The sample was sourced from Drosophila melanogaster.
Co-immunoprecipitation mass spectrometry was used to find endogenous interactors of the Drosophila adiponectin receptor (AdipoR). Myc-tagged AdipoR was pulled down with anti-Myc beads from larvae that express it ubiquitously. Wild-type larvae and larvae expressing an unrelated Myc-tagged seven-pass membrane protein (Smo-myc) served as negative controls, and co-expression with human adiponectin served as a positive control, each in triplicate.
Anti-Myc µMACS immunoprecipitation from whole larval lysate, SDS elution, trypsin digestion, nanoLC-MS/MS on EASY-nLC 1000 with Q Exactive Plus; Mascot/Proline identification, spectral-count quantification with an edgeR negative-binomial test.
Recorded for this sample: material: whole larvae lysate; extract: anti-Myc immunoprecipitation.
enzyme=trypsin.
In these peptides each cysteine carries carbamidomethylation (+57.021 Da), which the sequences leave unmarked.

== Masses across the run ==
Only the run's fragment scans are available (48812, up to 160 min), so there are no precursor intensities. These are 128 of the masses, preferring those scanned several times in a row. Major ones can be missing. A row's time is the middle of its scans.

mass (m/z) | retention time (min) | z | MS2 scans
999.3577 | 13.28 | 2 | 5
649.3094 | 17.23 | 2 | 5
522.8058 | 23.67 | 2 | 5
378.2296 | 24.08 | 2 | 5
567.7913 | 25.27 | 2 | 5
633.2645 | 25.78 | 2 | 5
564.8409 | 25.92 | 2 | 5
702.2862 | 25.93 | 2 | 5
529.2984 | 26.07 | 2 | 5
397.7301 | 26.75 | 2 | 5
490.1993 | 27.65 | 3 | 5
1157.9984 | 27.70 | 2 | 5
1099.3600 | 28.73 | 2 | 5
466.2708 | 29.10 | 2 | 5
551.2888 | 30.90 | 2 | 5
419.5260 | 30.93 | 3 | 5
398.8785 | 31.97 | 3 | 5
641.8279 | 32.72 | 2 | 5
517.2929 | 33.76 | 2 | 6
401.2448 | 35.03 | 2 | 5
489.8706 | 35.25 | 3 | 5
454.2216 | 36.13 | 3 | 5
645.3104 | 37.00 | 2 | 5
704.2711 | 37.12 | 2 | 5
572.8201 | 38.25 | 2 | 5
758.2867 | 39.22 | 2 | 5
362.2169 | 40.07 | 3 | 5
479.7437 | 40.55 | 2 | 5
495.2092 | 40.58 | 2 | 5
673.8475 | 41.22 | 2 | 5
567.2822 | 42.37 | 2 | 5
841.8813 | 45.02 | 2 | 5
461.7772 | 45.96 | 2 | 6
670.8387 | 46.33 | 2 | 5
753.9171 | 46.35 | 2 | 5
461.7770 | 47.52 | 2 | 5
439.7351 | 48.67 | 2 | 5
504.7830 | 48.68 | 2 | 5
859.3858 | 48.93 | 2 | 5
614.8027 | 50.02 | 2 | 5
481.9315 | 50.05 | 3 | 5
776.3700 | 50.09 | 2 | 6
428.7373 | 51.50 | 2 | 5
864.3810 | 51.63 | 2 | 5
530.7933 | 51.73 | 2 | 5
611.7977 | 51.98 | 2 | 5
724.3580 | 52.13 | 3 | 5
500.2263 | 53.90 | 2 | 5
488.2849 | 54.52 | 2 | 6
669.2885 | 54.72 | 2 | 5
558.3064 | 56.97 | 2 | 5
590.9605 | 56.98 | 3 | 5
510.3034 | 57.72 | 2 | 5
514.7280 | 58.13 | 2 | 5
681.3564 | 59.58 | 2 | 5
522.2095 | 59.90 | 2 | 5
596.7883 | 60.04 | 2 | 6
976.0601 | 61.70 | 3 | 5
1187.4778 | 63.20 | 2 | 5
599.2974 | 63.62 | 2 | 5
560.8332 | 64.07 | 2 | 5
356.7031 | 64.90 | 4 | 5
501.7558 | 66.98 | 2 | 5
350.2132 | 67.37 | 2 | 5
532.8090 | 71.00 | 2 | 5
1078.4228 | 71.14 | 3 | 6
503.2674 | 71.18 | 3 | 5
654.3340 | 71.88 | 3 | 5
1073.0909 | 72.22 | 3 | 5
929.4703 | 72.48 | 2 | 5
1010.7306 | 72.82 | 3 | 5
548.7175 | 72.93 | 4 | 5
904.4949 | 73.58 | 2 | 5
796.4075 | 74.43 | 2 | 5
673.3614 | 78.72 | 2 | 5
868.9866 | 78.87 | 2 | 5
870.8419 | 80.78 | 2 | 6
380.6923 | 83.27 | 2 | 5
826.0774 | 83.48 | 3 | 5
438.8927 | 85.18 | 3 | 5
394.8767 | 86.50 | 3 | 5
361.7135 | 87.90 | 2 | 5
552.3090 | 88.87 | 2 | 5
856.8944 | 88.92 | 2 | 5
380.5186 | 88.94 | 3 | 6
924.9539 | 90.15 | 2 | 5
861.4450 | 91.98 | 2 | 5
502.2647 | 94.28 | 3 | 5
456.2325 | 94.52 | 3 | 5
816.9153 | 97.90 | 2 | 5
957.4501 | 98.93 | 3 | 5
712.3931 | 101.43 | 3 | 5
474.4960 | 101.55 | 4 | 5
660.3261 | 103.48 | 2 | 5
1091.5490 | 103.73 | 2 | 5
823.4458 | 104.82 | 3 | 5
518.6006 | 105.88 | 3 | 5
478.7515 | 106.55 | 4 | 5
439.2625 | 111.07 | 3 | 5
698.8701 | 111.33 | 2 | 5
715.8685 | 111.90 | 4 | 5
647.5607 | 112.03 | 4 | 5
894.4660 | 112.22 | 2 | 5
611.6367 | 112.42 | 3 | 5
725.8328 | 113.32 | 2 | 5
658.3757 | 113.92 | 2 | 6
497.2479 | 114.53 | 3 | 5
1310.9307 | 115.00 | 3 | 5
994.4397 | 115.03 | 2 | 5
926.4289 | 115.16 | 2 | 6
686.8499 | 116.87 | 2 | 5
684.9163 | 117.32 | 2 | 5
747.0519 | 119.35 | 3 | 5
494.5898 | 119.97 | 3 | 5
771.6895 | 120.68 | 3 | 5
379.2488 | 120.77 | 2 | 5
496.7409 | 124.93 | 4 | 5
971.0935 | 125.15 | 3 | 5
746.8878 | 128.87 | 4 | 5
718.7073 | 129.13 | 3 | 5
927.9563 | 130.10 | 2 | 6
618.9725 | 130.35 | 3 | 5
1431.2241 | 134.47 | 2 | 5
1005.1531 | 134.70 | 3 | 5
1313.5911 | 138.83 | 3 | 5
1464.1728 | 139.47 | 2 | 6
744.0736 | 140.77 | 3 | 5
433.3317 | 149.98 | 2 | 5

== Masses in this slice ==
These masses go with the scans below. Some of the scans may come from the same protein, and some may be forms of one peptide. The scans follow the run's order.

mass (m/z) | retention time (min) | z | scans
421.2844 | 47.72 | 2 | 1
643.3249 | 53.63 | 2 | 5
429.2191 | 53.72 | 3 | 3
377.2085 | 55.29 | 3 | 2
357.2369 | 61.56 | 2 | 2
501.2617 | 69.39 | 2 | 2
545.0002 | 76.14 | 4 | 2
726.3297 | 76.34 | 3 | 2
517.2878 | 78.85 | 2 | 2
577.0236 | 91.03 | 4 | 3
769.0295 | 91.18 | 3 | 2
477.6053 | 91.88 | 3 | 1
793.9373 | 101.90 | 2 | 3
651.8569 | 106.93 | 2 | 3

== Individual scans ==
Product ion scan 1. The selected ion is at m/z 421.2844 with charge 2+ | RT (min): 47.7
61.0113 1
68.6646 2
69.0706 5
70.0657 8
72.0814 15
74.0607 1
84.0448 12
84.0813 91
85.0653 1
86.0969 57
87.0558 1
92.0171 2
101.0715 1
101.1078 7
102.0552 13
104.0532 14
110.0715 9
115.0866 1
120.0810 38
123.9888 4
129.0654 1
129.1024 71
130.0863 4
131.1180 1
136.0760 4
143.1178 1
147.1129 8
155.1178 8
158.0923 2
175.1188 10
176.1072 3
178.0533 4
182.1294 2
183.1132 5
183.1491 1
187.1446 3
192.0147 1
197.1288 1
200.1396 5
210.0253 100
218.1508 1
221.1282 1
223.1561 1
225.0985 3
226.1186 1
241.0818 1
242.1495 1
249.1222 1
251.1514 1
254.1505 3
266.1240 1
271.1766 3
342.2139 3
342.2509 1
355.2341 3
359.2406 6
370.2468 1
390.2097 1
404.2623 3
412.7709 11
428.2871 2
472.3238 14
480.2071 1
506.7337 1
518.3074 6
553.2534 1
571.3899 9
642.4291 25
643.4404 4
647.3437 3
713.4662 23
Labelled peaks:
  84.0813 imm. K-NH3
  86.0969 imm. L/I
  642.4291 y6
  713.4662 y7
  72.0814 imm. V
  472.3238 y4
  412.7709 p-NH3 2+
  175.1188 y1
  571.3899 y5
  101.1078 a1
  359.2406 y3
  200.1396 b2
  183.1132 b2-NH3
  271.1766 b3
  254.1505 b3-NH3
  342.2139 y3-NH3
  355.2341 int(AAVI)
  158.0923 y1-NH3
  182.1294 b2-H2O
  370.2468 b4
  242.1495 int(AAV)
  342.2509 a4
Suggested sequence: KAAVIALR (0.99)

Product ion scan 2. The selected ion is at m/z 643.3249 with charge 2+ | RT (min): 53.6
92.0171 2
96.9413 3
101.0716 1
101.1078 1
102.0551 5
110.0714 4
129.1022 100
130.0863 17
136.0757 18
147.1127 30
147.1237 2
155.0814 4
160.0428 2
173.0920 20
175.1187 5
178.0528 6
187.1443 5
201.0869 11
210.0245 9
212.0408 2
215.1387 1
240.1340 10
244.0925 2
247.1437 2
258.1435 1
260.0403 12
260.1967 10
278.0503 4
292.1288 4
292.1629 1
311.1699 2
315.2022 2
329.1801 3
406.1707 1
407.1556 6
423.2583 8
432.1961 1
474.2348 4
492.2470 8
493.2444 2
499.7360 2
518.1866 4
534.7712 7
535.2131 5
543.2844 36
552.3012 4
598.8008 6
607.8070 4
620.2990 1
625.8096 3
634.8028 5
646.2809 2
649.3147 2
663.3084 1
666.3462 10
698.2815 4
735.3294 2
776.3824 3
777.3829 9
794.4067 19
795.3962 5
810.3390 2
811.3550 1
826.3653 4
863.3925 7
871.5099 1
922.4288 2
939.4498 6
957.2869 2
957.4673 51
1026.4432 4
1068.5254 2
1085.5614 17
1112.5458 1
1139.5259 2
Labelled peaks:
  129.1022 y1-H2O
  957.4673 y7
  543.2844 y8 2+
  147.1127 y1
  173.0920 a2
  794.4067 y6
  136.0757 imm. Y
  130.0863 y1-NH3
  1085.5614 y8
  201.0869 b2
  240.1340 int(EK-H2O)
  260.1967 y2
  666.3462 y5
  777.3829 y6-NH3
  492.2470 b4
  423.2583 y3
  534.7712 y8-NH3 2+
  863.3925 b7
  598.8008 y9-H2O 2+
  939.4498 y7-H2O
  407.1556 int(NEY)
  535.2131 int(YQNE)
  634.8028 p-NH3 2+
  102.0551 imm. E
  1026.4432 b8
  474.2348 b4-H2O
  552.3012 y4
  292.1288 int(YQ)
  607.8070 y9 2+
  329.1801 b3
  776.3824 y6-H2O
  649.3147 y5-NH3
  1139.5259 b9
  311.1699 b3-H2O
  1068.5254 y8-NH3
  244.0925 int(NE)
  620.2990 b5
  258.1435 int(EK)
  292.1629 int(KY)
  432.1961 b7 2+
  406.1707 int(YQN)
  101.1078 imm. K
  101.0716 imm. Q
Suggested sequence: AEKYQNEYIK (0.99)

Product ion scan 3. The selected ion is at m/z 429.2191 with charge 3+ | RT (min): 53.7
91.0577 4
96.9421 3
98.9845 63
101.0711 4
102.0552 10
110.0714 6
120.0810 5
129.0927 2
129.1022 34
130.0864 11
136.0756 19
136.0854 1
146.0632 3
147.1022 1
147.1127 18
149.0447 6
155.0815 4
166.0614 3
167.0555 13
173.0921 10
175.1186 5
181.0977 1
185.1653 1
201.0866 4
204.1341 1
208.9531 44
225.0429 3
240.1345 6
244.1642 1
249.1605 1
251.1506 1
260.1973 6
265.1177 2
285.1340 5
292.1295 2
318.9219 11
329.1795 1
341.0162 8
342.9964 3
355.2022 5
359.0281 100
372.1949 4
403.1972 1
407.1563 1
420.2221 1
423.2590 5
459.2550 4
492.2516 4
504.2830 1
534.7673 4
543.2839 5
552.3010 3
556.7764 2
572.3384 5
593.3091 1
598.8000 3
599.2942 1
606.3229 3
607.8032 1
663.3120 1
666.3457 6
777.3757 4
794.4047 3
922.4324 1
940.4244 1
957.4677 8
The same neutral mass as scan 2, at another charge and at about the same time. Shared peaks include that scan's y2, y3, y4, y5, y6, y7, y8 2+ and y9 2+.
Labelled peaks:
  129.1022 y1-H2O
  136.0756 imm. Y
  147.1127 y1
  130.0864 y1-NH3
  173.0921 a2
  102.0552 imm. E
  957.4677 y7
  260.1973 y2
  666.3457 y5
  423.2590 y3
  543.2839 y8 2+
  201.0866 b2
  777.3757 y6-NH3
  534.7673 y8-NH3 2+
  101.0711 imm. Q
  552.3010 y4
  794.4047 y6
  598.8000 y9-H2O 2+
  599.2942 y9-NH3 2+
  329.1795 b3
  407.1563 int(NEY)
  607.8032 y9 2+
  420.2221 int(KYQ)
Suggested sequence: AEKYQNEYIK (0.99)

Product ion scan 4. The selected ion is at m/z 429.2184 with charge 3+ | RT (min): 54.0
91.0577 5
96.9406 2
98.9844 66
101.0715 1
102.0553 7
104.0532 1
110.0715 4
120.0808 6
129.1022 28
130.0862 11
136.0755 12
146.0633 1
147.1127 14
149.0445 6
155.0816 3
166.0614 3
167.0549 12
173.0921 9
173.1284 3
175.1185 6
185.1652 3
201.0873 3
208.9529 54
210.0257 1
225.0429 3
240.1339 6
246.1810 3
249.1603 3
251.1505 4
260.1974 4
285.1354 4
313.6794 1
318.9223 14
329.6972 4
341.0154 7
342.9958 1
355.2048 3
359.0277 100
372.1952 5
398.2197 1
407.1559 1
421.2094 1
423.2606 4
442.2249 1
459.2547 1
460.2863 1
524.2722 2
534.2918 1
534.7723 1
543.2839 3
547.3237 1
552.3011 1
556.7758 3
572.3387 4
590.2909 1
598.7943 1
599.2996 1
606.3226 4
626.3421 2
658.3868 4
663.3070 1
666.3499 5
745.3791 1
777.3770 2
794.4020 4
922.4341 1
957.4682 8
The same neutral mass as scan 2, at another charge and at about the same time. Recurring here: that scan's y1, y2, y3, y4, y5, y6, y7 and y8 2+.
Labelled peaks:
  129.1022 y1-H2O
  147.1127 y1
  136.0755 imm. Y
  130.0862 y1-NH3
  173.0921 a2
  957.4682 y7
  102.0553 imm. E
  666.3499 y5
  260.1974 y2
  794.4020 y6
  423.2606 y3
  201.0873 b2
  543.2839 y8 2+
  777.3770 y6-NH3
  552.3011 y4
  101.0715 imm. Q
  534.2918 y4-H2O
  599.2996 y9-NH3 2+
  534.7723 y8-NH3 2+
Suggested sequence: AEKYQNEYIK (0.99)

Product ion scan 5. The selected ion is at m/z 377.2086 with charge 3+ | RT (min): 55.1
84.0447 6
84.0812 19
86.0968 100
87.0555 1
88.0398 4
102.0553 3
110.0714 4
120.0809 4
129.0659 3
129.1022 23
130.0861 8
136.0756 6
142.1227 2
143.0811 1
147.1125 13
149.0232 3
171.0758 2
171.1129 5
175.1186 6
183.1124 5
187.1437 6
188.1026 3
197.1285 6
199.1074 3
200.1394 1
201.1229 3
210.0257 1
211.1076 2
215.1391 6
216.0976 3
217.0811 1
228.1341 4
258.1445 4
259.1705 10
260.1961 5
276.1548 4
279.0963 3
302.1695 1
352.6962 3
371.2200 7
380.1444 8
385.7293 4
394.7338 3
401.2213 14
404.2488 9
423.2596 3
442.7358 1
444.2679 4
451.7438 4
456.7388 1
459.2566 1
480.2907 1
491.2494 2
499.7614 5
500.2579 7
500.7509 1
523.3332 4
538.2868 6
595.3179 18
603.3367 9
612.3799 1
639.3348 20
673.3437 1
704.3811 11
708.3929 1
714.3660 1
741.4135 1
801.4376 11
Labelled peaks:
  86.0968 imm. L/I
  129.1022 y1-H2O
  84.0812 imm. K-NH3
  401.2213 y7 2+
  147.1125 y1
  801.4376 y7
  704.3811 y6
  603.3367 y5
  130.0861 y1-NH3
  500.2579 y9-NH3 2+
  499.7614 y9-H2O 2+
  171.1129 int(TP-CO)
  228.1341 b2
  451.7438 y8 2+
  188.1026 int(NT-CO)
  199.1074 int(TP)
  216.0976 int(NT)
  352.6962 y6 2+
  211.1076 b2-NH3
  200.1394 a2
  442.7358 y8-H2O 2+
  87.0555 imm. N
  302.1695 y5 2+
Suggested sequence: LNTPTGGWRK (0.99)

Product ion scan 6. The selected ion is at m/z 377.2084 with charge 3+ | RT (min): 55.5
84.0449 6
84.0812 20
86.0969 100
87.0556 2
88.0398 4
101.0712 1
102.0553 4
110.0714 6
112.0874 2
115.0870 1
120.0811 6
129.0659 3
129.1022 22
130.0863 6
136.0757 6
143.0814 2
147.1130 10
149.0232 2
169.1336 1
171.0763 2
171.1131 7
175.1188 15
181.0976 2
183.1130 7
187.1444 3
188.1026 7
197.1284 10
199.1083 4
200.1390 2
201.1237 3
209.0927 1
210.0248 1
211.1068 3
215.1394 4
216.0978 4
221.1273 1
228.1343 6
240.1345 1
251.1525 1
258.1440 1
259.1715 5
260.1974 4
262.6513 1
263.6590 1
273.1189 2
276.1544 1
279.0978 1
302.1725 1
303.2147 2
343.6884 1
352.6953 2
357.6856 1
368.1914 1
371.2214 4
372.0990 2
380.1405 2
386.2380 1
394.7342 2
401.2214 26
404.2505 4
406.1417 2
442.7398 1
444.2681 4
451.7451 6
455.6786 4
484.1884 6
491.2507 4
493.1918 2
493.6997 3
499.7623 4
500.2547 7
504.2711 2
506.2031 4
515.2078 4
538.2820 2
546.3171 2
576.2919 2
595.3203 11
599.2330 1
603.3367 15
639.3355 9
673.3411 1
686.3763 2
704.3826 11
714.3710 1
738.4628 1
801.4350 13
Same precursor as scan 5 and at about the same time. Recurring here: that scan's y1, y5, y5 2+, y6, y6 2+, y7, y7 2+ and y8 2+.
Labelled peaks:
  86.0969 imm. L/I
  401.2214 y7 2+
  129.1022 y1-H2O
  84.0812 imm. K-NH3
  603.3367 y5
  801.4350 y7
  704.3826 y6
  147.1130 y1
  171.1131 int(TP-CO)
  188.1026 int(NT-CO)
  500.2547 y9-NH3 2+
  451.7451 y8 2+
  228.1343 b2
  130.0863 y1-NH3
  216.0978 int(NT)
  199.1083 int(TP)
  499.7623 y9-H2O 2+
  211.1068 b2-NH3
  87.0556 imm. N
  303.2147 y2
  181.0976 int(TP-H2O)
  546.3171 y4
  112.0874 imm. R-NH3
  686.3763 y6-H2O
  200.1390 a2
  352.6953 y6 2+
  442.7398 y8-H2O 2+
  343.6884 y6-H2O 2+
  302.1725 y5 2+
Suggested sequence: LNTPTGGWRK (0.99)

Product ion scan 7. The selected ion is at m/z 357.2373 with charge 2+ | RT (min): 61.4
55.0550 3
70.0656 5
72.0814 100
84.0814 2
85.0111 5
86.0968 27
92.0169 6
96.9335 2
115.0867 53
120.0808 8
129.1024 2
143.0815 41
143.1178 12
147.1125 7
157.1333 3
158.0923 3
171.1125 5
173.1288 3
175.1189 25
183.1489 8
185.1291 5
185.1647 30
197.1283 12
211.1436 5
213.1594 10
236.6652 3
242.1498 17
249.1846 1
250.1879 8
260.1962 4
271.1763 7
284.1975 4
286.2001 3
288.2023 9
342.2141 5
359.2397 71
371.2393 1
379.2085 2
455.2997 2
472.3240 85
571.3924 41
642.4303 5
Against scan 1, this peptide measures about 128.09 Da lighter. The peaks in common include scan 1's y1, y3, y4, y5 and y6. Shifted by that mass: that scan's b3 to 143.0815 (b2 here), b4 to 242.1498 (b3 here).
Labelled peaks:
  72.0814 imm. V
  472.3240 y4
  359.2397 y3
  115.0867 a2
  571.3924 y5
  143.0815 b2
  185.1647 int(VI-CO)
  86.0968 imm. L/I
  175.1189 y1
  242.1498 b3
  143.1178 int(AV-CO)
  213.1594 int(VI)
  288.2023 y2
  271.1763 y2-NH3
  342.2141 y3-NH3
  642.4303 y6
  171.1125 int(AV)
  185.1291 int(IA)
  284.1975 int(AVI)
  286.2001 y5 2+
  157.1333 int(IA-CO)
  236.6652 y4 2+
  158.0923 y1-NH3
  455.2997 y4-NH3
Suggested sequence: AAVIALR (0.90)

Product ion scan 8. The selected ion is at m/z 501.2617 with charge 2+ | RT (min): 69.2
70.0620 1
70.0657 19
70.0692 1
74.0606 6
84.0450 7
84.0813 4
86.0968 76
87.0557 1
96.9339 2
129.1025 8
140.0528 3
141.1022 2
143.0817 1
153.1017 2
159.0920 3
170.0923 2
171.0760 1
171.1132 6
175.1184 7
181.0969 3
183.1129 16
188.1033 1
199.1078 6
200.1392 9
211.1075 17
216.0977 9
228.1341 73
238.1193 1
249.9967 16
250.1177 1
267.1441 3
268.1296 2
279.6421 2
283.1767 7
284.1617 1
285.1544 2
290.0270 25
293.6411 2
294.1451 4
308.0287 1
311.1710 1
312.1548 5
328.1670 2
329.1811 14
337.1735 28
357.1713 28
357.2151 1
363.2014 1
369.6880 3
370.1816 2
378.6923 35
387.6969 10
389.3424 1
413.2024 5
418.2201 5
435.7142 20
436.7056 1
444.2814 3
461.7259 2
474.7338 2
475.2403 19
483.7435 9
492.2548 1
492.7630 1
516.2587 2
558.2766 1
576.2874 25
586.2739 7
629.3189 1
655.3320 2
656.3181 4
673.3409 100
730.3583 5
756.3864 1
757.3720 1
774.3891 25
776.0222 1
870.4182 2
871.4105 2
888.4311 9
Compared with scan 6, this peptide measures about 128.09 Da lighter. The peaks in common include that scan's b2. Moved by the same mass: scan 6's y2 to 175.1184 (y1 here), y4 to 418.2201 (y3 here), y5 to 475.2403 (y4 here), y6 to 576.2874 (y5 here), y7 to 673.3409 (y6 here).
Labelled peaks:
  673.3409 y6
  86.0968 imm. L/I
  228.1341 b2
  378.6923 y7-H2O 2+
  337.1735 y6 2+
  774.3891 y7
  576.2874 y5
  435.7142 y8-H2O 2+
  70.0657 imm. P
  475.2403 y4
  211.1075 b2-NH3
  329.1811 b3
  387.6969 y7 2+
  216.0977 int(NT)
  200.1392 a2
  888.4311 y8
  175.1184 y1
  74.0606 imm. T
  199.1078 int(TP)
  171.1132 int(TP-CO)
  418.2201 y3
  312.1548 b3-NH3
  656.3181 y6-NH3
  159.0920 imm. W
  181.0969 int(TP-H2O)
  279.6421 y5-H2O 2+
  871.4105 y8-NH3
  328.1670 y6-H2O 2+
  655.3320 y6-H2O
  870.4182 y8-H2O
  188.1033 int(NT-CO)
  558.2766 y5-H2O
  311.1710 b3-H2O
  492.2548 p-H2O 2+
  87.0557 imm. N
Suggested sequence: LNTPTGGWR (0.99)

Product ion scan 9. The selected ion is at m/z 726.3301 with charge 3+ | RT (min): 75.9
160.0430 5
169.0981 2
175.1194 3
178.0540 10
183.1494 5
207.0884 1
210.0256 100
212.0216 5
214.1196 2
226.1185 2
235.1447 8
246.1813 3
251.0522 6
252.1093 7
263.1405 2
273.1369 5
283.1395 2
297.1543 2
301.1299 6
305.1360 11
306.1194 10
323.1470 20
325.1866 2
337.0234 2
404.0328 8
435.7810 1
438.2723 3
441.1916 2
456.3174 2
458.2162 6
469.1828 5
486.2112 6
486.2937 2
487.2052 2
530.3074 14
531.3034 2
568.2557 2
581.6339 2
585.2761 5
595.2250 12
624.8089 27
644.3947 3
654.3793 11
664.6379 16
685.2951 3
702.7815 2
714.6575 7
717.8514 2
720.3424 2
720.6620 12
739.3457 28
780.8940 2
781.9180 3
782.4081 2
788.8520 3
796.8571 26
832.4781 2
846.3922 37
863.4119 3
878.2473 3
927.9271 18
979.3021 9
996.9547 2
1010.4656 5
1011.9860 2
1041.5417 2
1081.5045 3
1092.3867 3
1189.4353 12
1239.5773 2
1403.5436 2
Labelled peaks:
  846.3922 y15 2+
  739.3457 y13 2+
  624.8089 y10 2+
  796.8571 y14 2+
  323.1470 b3
  927.9271 y16 2+
  664.6379 y17 3+
  530.3074 y4
  720.6620 p-NH3 3+
  305.1360 b3-H2O
  306.1194 b3-NH3
  235.1447 int(YV-CO)
  252.1093 int(NH)
  301.1299 int(HY)
  486.2112 b4
  458.2162 a4
  585.2761 b5
  469.1828 b4-NH3
  273.1369 int(HY-CO)
  175.1194 y1
  263.1405 int(YV)
  568.2557 b5-NH3
Suggested sequence: ANHYVN[Deamidated]GGDFGNREDQINR (0.90)

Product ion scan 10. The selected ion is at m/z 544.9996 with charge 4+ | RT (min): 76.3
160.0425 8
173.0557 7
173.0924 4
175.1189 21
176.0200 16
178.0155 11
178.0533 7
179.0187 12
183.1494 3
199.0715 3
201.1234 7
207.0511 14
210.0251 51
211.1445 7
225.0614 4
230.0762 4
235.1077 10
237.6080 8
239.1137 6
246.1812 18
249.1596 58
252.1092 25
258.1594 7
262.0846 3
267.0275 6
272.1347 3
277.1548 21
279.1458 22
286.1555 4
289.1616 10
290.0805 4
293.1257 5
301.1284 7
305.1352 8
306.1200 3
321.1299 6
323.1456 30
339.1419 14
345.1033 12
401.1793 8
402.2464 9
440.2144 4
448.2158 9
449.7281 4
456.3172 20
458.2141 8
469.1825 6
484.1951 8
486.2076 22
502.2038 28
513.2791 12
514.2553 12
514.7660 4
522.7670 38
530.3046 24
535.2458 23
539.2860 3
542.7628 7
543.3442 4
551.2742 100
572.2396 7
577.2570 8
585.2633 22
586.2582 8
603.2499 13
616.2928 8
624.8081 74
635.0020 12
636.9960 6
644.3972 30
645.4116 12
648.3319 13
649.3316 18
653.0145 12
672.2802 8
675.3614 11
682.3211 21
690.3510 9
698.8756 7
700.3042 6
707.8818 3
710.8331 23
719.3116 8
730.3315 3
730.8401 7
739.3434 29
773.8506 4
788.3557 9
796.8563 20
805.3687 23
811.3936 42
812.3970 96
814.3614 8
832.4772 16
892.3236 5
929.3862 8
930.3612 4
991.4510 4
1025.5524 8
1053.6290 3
Same neutral mass as scan 9, in a different charge state and at about the same time. The peaks in common include scan 9's b3, b4, y1, y4, y10 2+, y13 2+ and y14 2+.
Labelled peaks:
  551.2742 y9 2+
  624.8081 y10 2+
  522.7670 y8 2+
  323.1456 b3
  739.3434 y13 2+
  530.3046 y4
  710.8331 y12 2+
  486.2076 b4
  175.1189 y1
  682.3211 y11 2+
  796.8563 y14 2+
  513.2791 y4-NH3
  345.1033 int(N[Deamidated]GGD)
  289.1616 y2
  402.2464 y3
  305.1352 b3-H2O
  458.2141 a4
  401.1793 int(RED)
  616.2928 y10-NH3 2+
  542.7628 y9-NH3 2+
  700.3042 b6
  469.1825 b4-NH3
  230.0762 int(N[Deamidated]GG)
  730.3315 y13-H2O 2+
  272.1347 y2-NH3
  306.1200 b3-NH3
Suggested sequence: ANHYVN[Deamidated]GGDFGNREDQINR (0.98)

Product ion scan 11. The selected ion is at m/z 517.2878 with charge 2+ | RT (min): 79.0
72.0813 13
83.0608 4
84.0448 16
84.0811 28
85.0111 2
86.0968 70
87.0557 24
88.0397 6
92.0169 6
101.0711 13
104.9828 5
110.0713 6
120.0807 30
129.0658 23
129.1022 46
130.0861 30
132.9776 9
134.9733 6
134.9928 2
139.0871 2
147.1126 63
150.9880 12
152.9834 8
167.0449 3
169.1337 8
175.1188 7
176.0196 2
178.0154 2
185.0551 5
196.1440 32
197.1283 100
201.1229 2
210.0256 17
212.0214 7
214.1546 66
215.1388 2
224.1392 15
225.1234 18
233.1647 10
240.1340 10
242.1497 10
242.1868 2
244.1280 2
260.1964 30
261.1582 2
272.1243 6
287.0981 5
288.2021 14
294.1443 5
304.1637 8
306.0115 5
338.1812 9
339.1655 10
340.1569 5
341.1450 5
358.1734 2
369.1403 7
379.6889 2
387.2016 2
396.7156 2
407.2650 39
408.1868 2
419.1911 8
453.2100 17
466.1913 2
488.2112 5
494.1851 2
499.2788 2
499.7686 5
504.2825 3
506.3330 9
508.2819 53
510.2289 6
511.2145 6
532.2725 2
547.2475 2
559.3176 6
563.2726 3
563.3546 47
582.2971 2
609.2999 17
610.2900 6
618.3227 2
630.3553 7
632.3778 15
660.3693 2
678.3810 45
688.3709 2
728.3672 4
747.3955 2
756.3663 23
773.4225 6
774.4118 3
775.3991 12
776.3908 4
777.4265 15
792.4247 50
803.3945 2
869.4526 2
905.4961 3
Labelled peaks:
  86.0968 imm. L/I
  214.1546 a2
  147.1126 y1
  508.2819 p-H2O 2+
  792.4247 y7
  563.3546 y5
  129.1022 y1-H2O
  678.3810 y6
  407.2650 y3
  120.0807 imm. F
  130.0861 y1-NH3
  260.1964 y2
  84.0811 imm. K-NH3
  87.0557 imm. N
  756.3663 b7-H2O
  225.1234 b2-NH3
  453.2100 b4-H2O
  609.2999 b6-H2O
  84.0448 imm. Q-NH3
  224.1392 b2-H2O
  101.0711 a1
  72.0813 imm. V
  775.3991 y7-NH3
  233.1647 int(FI-CO)
  242.1497 b2
  339.1655 b3-NH3
  338.1812 b3-H2O
  506.3330 y4
  304.1637 int(GVF)
  419.1911 int(N[Deamidated]GVF)
  511.2145 b5-NH3
  272.1243 int(N[Deamidated]GV)
  510.2289 b5-H2O
  287.0981 int(NN[Deamidated]G)
  869.4526 b8-H2O
  396.7156 y7 2+
  261.1582 int(FI)
  242.1868 y2-H2O
Suggested sequence: QINN[Deamidated]GVFIK (0.99)

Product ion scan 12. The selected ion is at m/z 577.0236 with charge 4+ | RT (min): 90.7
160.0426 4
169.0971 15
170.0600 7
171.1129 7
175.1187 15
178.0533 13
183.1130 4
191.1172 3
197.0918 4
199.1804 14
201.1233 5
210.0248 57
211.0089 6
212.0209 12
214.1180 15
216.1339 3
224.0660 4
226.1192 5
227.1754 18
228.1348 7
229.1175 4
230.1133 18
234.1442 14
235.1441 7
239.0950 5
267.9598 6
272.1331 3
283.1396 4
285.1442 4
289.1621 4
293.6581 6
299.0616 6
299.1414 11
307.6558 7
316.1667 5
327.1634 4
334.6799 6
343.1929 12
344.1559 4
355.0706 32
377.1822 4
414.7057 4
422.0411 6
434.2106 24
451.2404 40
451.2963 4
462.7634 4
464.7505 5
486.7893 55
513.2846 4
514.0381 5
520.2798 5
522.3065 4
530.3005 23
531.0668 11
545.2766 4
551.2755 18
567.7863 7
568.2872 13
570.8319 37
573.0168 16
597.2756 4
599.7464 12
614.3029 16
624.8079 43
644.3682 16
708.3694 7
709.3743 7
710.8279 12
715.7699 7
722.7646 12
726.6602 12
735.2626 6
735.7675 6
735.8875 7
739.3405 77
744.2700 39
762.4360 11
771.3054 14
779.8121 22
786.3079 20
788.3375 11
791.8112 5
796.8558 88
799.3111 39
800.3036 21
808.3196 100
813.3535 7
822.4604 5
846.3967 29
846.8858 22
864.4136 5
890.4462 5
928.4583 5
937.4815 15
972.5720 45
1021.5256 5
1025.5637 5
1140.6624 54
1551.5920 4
Compared with scan 10, the neutral mass is about 128.10 Da heavier. Shared peaks include that scan's y1, y2, y4, y9 2+, y10 2+, y12 2+, y13 2+ and y14 2+. Moved by the same mass: scan 10's b3 to 451.2404 (b4 here), b4 to 614.3029 (b5 here).
Labelled peaks:
  796.8558 y14 2+
  739.3405 y13 2+
  624.8079 y10 2+
  451.2404 b4
  846.3967 y15 2+
  434.2106 b4-NH3
  530.3005 y4
  551.2755 y9 2+
  614.3029 b5
  175.1187 y1
  710.8279 y12 2+
  788.3375 y14-NH3 2+
  299.1414 b5-NH3 2+
  307.6558 b5 2+
  597.2756 b5-NH3
  183.1130 b2-NH3
  513.2846 y4-NH3
  289.1621 y2
  414.7057 b7 2+
  272.1331 y2-NH3
Suggested sequence: KANHYVN[Deamidated]GGDFGNREDQINR (0.99)

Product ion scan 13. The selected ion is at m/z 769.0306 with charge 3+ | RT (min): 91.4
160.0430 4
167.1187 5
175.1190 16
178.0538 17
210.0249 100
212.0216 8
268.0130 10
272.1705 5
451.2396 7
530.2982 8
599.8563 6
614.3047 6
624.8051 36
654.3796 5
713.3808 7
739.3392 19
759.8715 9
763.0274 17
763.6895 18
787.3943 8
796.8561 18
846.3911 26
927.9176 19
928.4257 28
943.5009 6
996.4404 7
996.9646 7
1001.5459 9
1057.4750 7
Same neutral mass as scan 12, in a different charge state. Shared peaks include scan 12's b4, b5, y1, y4, y10 2+, y13 2+, y14 2+ and y15 2+.
Labelled peaks:
  624.8051 y10 2+
  928.4257 y16 2+ isotope
  846.3911 y15 2+
  927.9176 y16 2+
  739.3392 y13 2+
  796.8561 y14 2+
  763.0274 p-H2O 3+
  175.1190 y1
  530.2982 y4
  451.2396 b4
  713.3808 b6
  1057.4750 b10
  996.4404 y17 2+
  614.3047 b5
Suggested sequence: KANHYVN[Deamidated]GGDFGNREDQINR (0.90)

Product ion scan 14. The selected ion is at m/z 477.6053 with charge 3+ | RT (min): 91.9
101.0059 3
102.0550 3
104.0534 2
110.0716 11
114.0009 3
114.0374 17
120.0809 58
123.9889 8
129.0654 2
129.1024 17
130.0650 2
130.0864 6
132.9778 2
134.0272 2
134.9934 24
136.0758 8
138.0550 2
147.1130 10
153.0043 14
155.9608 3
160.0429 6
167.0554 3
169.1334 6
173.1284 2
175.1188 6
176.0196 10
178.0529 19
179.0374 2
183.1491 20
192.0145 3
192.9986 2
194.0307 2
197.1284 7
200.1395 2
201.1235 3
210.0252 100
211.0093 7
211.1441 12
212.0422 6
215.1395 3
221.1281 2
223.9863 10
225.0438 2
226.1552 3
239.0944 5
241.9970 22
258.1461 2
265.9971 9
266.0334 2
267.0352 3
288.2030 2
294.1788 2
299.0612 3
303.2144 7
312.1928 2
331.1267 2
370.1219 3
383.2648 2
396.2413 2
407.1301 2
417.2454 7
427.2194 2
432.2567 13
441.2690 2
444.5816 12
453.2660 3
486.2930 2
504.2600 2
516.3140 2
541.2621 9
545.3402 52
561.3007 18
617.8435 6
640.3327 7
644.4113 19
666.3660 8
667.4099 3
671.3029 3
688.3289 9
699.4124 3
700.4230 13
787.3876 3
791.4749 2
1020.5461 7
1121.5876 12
Labelled peaks:
  120.0809 imm. F
  545.3402 y4
  644.4113 y5
  561.3007 y9 2+
  129.1024 y1-H2O
  432.2567 y3
  1121.5876 y9
  444.5816 y11 3+
  147.1130 y1
  688.3289 int(PITDNF)
  541.2621 int(PITDN)
  666.3660 y11 2+
  640.3327 b6
  1020.5461 y8
  303.2144 y2
  197.1284 b2
  169.1334 a2
  617.8435 y10 2+
  130.0864 y1-NH3
  102.0550 imm. E
  453.2660 y7 2+
  787.3876 b7
  427.2194 int(PITD)
  396.2413 y6 2+
  791.4749 y6
  312.1928 int(PIT)
  294.1788 int(PIT-H2O)
  331.1267 int(TDN)
Suggested sequence: VPITDNFVIERK (0.99)

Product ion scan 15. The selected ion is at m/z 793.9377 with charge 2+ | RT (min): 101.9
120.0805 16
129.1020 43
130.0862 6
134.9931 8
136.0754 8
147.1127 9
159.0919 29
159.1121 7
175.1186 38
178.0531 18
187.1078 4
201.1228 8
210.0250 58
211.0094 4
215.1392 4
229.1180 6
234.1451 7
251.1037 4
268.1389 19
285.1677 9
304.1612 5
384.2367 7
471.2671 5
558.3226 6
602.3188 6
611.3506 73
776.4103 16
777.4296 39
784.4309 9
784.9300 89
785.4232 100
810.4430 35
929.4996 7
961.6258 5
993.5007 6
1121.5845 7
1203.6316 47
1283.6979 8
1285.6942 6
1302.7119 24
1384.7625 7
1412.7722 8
Labelled peaks:
  785.4232 p-NH3 2+
  784.9300 p-H2O 2+
  1203.6316 y10
  777.4296 y6
  175.1186 y1
  810.4430 b7
  1302.7119 y11
  268.1389 b2-NH3
  120.0805 imm. F
  285.1677 b2
  1283.6979 b11
  1412.7722 b12
  384.2367 b3
  1384.7625 a12
  602.3188 y10 2+
  1285.6942 y11-NH3
  993.5007 y8
  304.1612 y2
  215.1392 int(IT)
Suggested sequence: QRVPITDNFVIER (0.99)

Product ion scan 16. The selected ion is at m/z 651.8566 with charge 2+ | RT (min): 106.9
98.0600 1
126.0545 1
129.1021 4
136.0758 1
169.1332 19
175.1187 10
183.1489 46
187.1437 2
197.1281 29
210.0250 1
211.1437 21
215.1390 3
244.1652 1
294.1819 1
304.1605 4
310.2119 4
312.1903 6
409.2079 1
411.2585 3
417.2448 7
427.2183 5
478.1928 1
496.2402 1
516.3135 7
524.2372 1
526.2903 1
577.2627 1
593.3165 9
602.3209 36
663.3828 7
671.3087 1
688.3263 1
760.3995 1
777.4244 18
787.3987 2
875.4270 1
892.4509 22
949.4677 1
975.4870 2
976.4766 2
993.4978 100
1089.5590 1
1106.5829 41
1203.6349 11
Compared with scan 14, the neutral mass is about 128.10 Da lighter. The peaks in common include scan 14's b2 and b7. Moved by the same mass: scan 14's y2 to 175.1187 (y1 here), y3 to 304.1605 (y2 here), y4 to 417.2448 (y3 here), y5 to 516.3135 (y4 here), y6 to 663.3828 (y5 here).
Labelled peaks:
  993.4978 y8
  183.1489 int(PI-CO)
  1106.5829 y9
  602.3209 y10 2+
  197.1281 b2
  892.4509 y7
  211.1437 int(PI)
  169.1332 a2
  777.4244 y6
  1203.6349 y10
  175.1187 y1
  593.3165 y10-H2O 2+
  516.3135 y4
  417.2448 y3
  663.3828 y5
  312.1903 int(PIT)
  427.2183 int(PITD)
  304.1605 y2
  310.2119 b3
  215.1390 int(IT)
  411.2585 b4
  976.4766 y8-NH3
  975.4870 y8-H2O
  787.3987 b7
  187.1437 int(IT-CO)
  294.1819 int(PIT-H2O)
  526.2903 b5
  688.3263 int(PITDNF)
  1089.5590 y9-NH3
  760.3995 y6-NH3
  478.1928 int(TDNF)
  875.4270 y7-NH3
Suggested sequence: VPITDNFVIER (0.99)

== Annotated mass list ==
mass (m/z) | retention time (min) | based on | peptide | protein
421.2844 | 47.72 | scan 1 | KAAVIALR | RpL7
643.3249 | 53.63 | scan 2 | AEKYQNEYIK | RpL7
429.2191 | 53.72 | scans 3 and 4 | AEKYQNEYIK | RpL7
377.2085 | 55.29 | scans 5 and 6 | LNTPTGGWRK | RpL7
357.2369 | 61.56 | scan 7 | AAVIALR | RpL7
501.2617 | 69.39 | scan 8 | LNTPTGGWR | RpL7
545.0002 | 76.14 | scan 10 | ANHYVN[Deamidated]GGDFGNREDQINR | RpL7
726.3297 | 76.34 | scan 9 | ANHYVN[Deamidated]GGDFGNREDQINR | RpL7
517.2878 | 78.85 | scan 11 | QINN[Deamidated]GVFIK | RpL7
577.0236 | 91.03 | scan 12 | KANHYVN[Deamidated]GGDFGNREDQINR | RpL7
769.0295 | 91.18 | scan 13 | KANHYVN[Deamidated]GGDFGNREDQINR | RpL7
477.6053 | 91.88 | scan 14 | VPITDNFVIERK | RpL7
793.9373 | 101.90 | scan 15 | QRVPITDNFVIER | RpL7
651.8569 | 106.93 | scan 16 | VPITDNFVIER | RpL7

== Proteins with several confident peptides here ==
- Scans 1, 2, 3, 4, 5, 6, 7, 8, 9, 10, 11, 12, 13, 14, 15 and 16: 11 peptides of Large ribosomal subunit protein uL30 (RpL7, P32100). These scans cover residues 42-49, 57-66, 119-127, 168-181 and 217-246 of its 252 residues.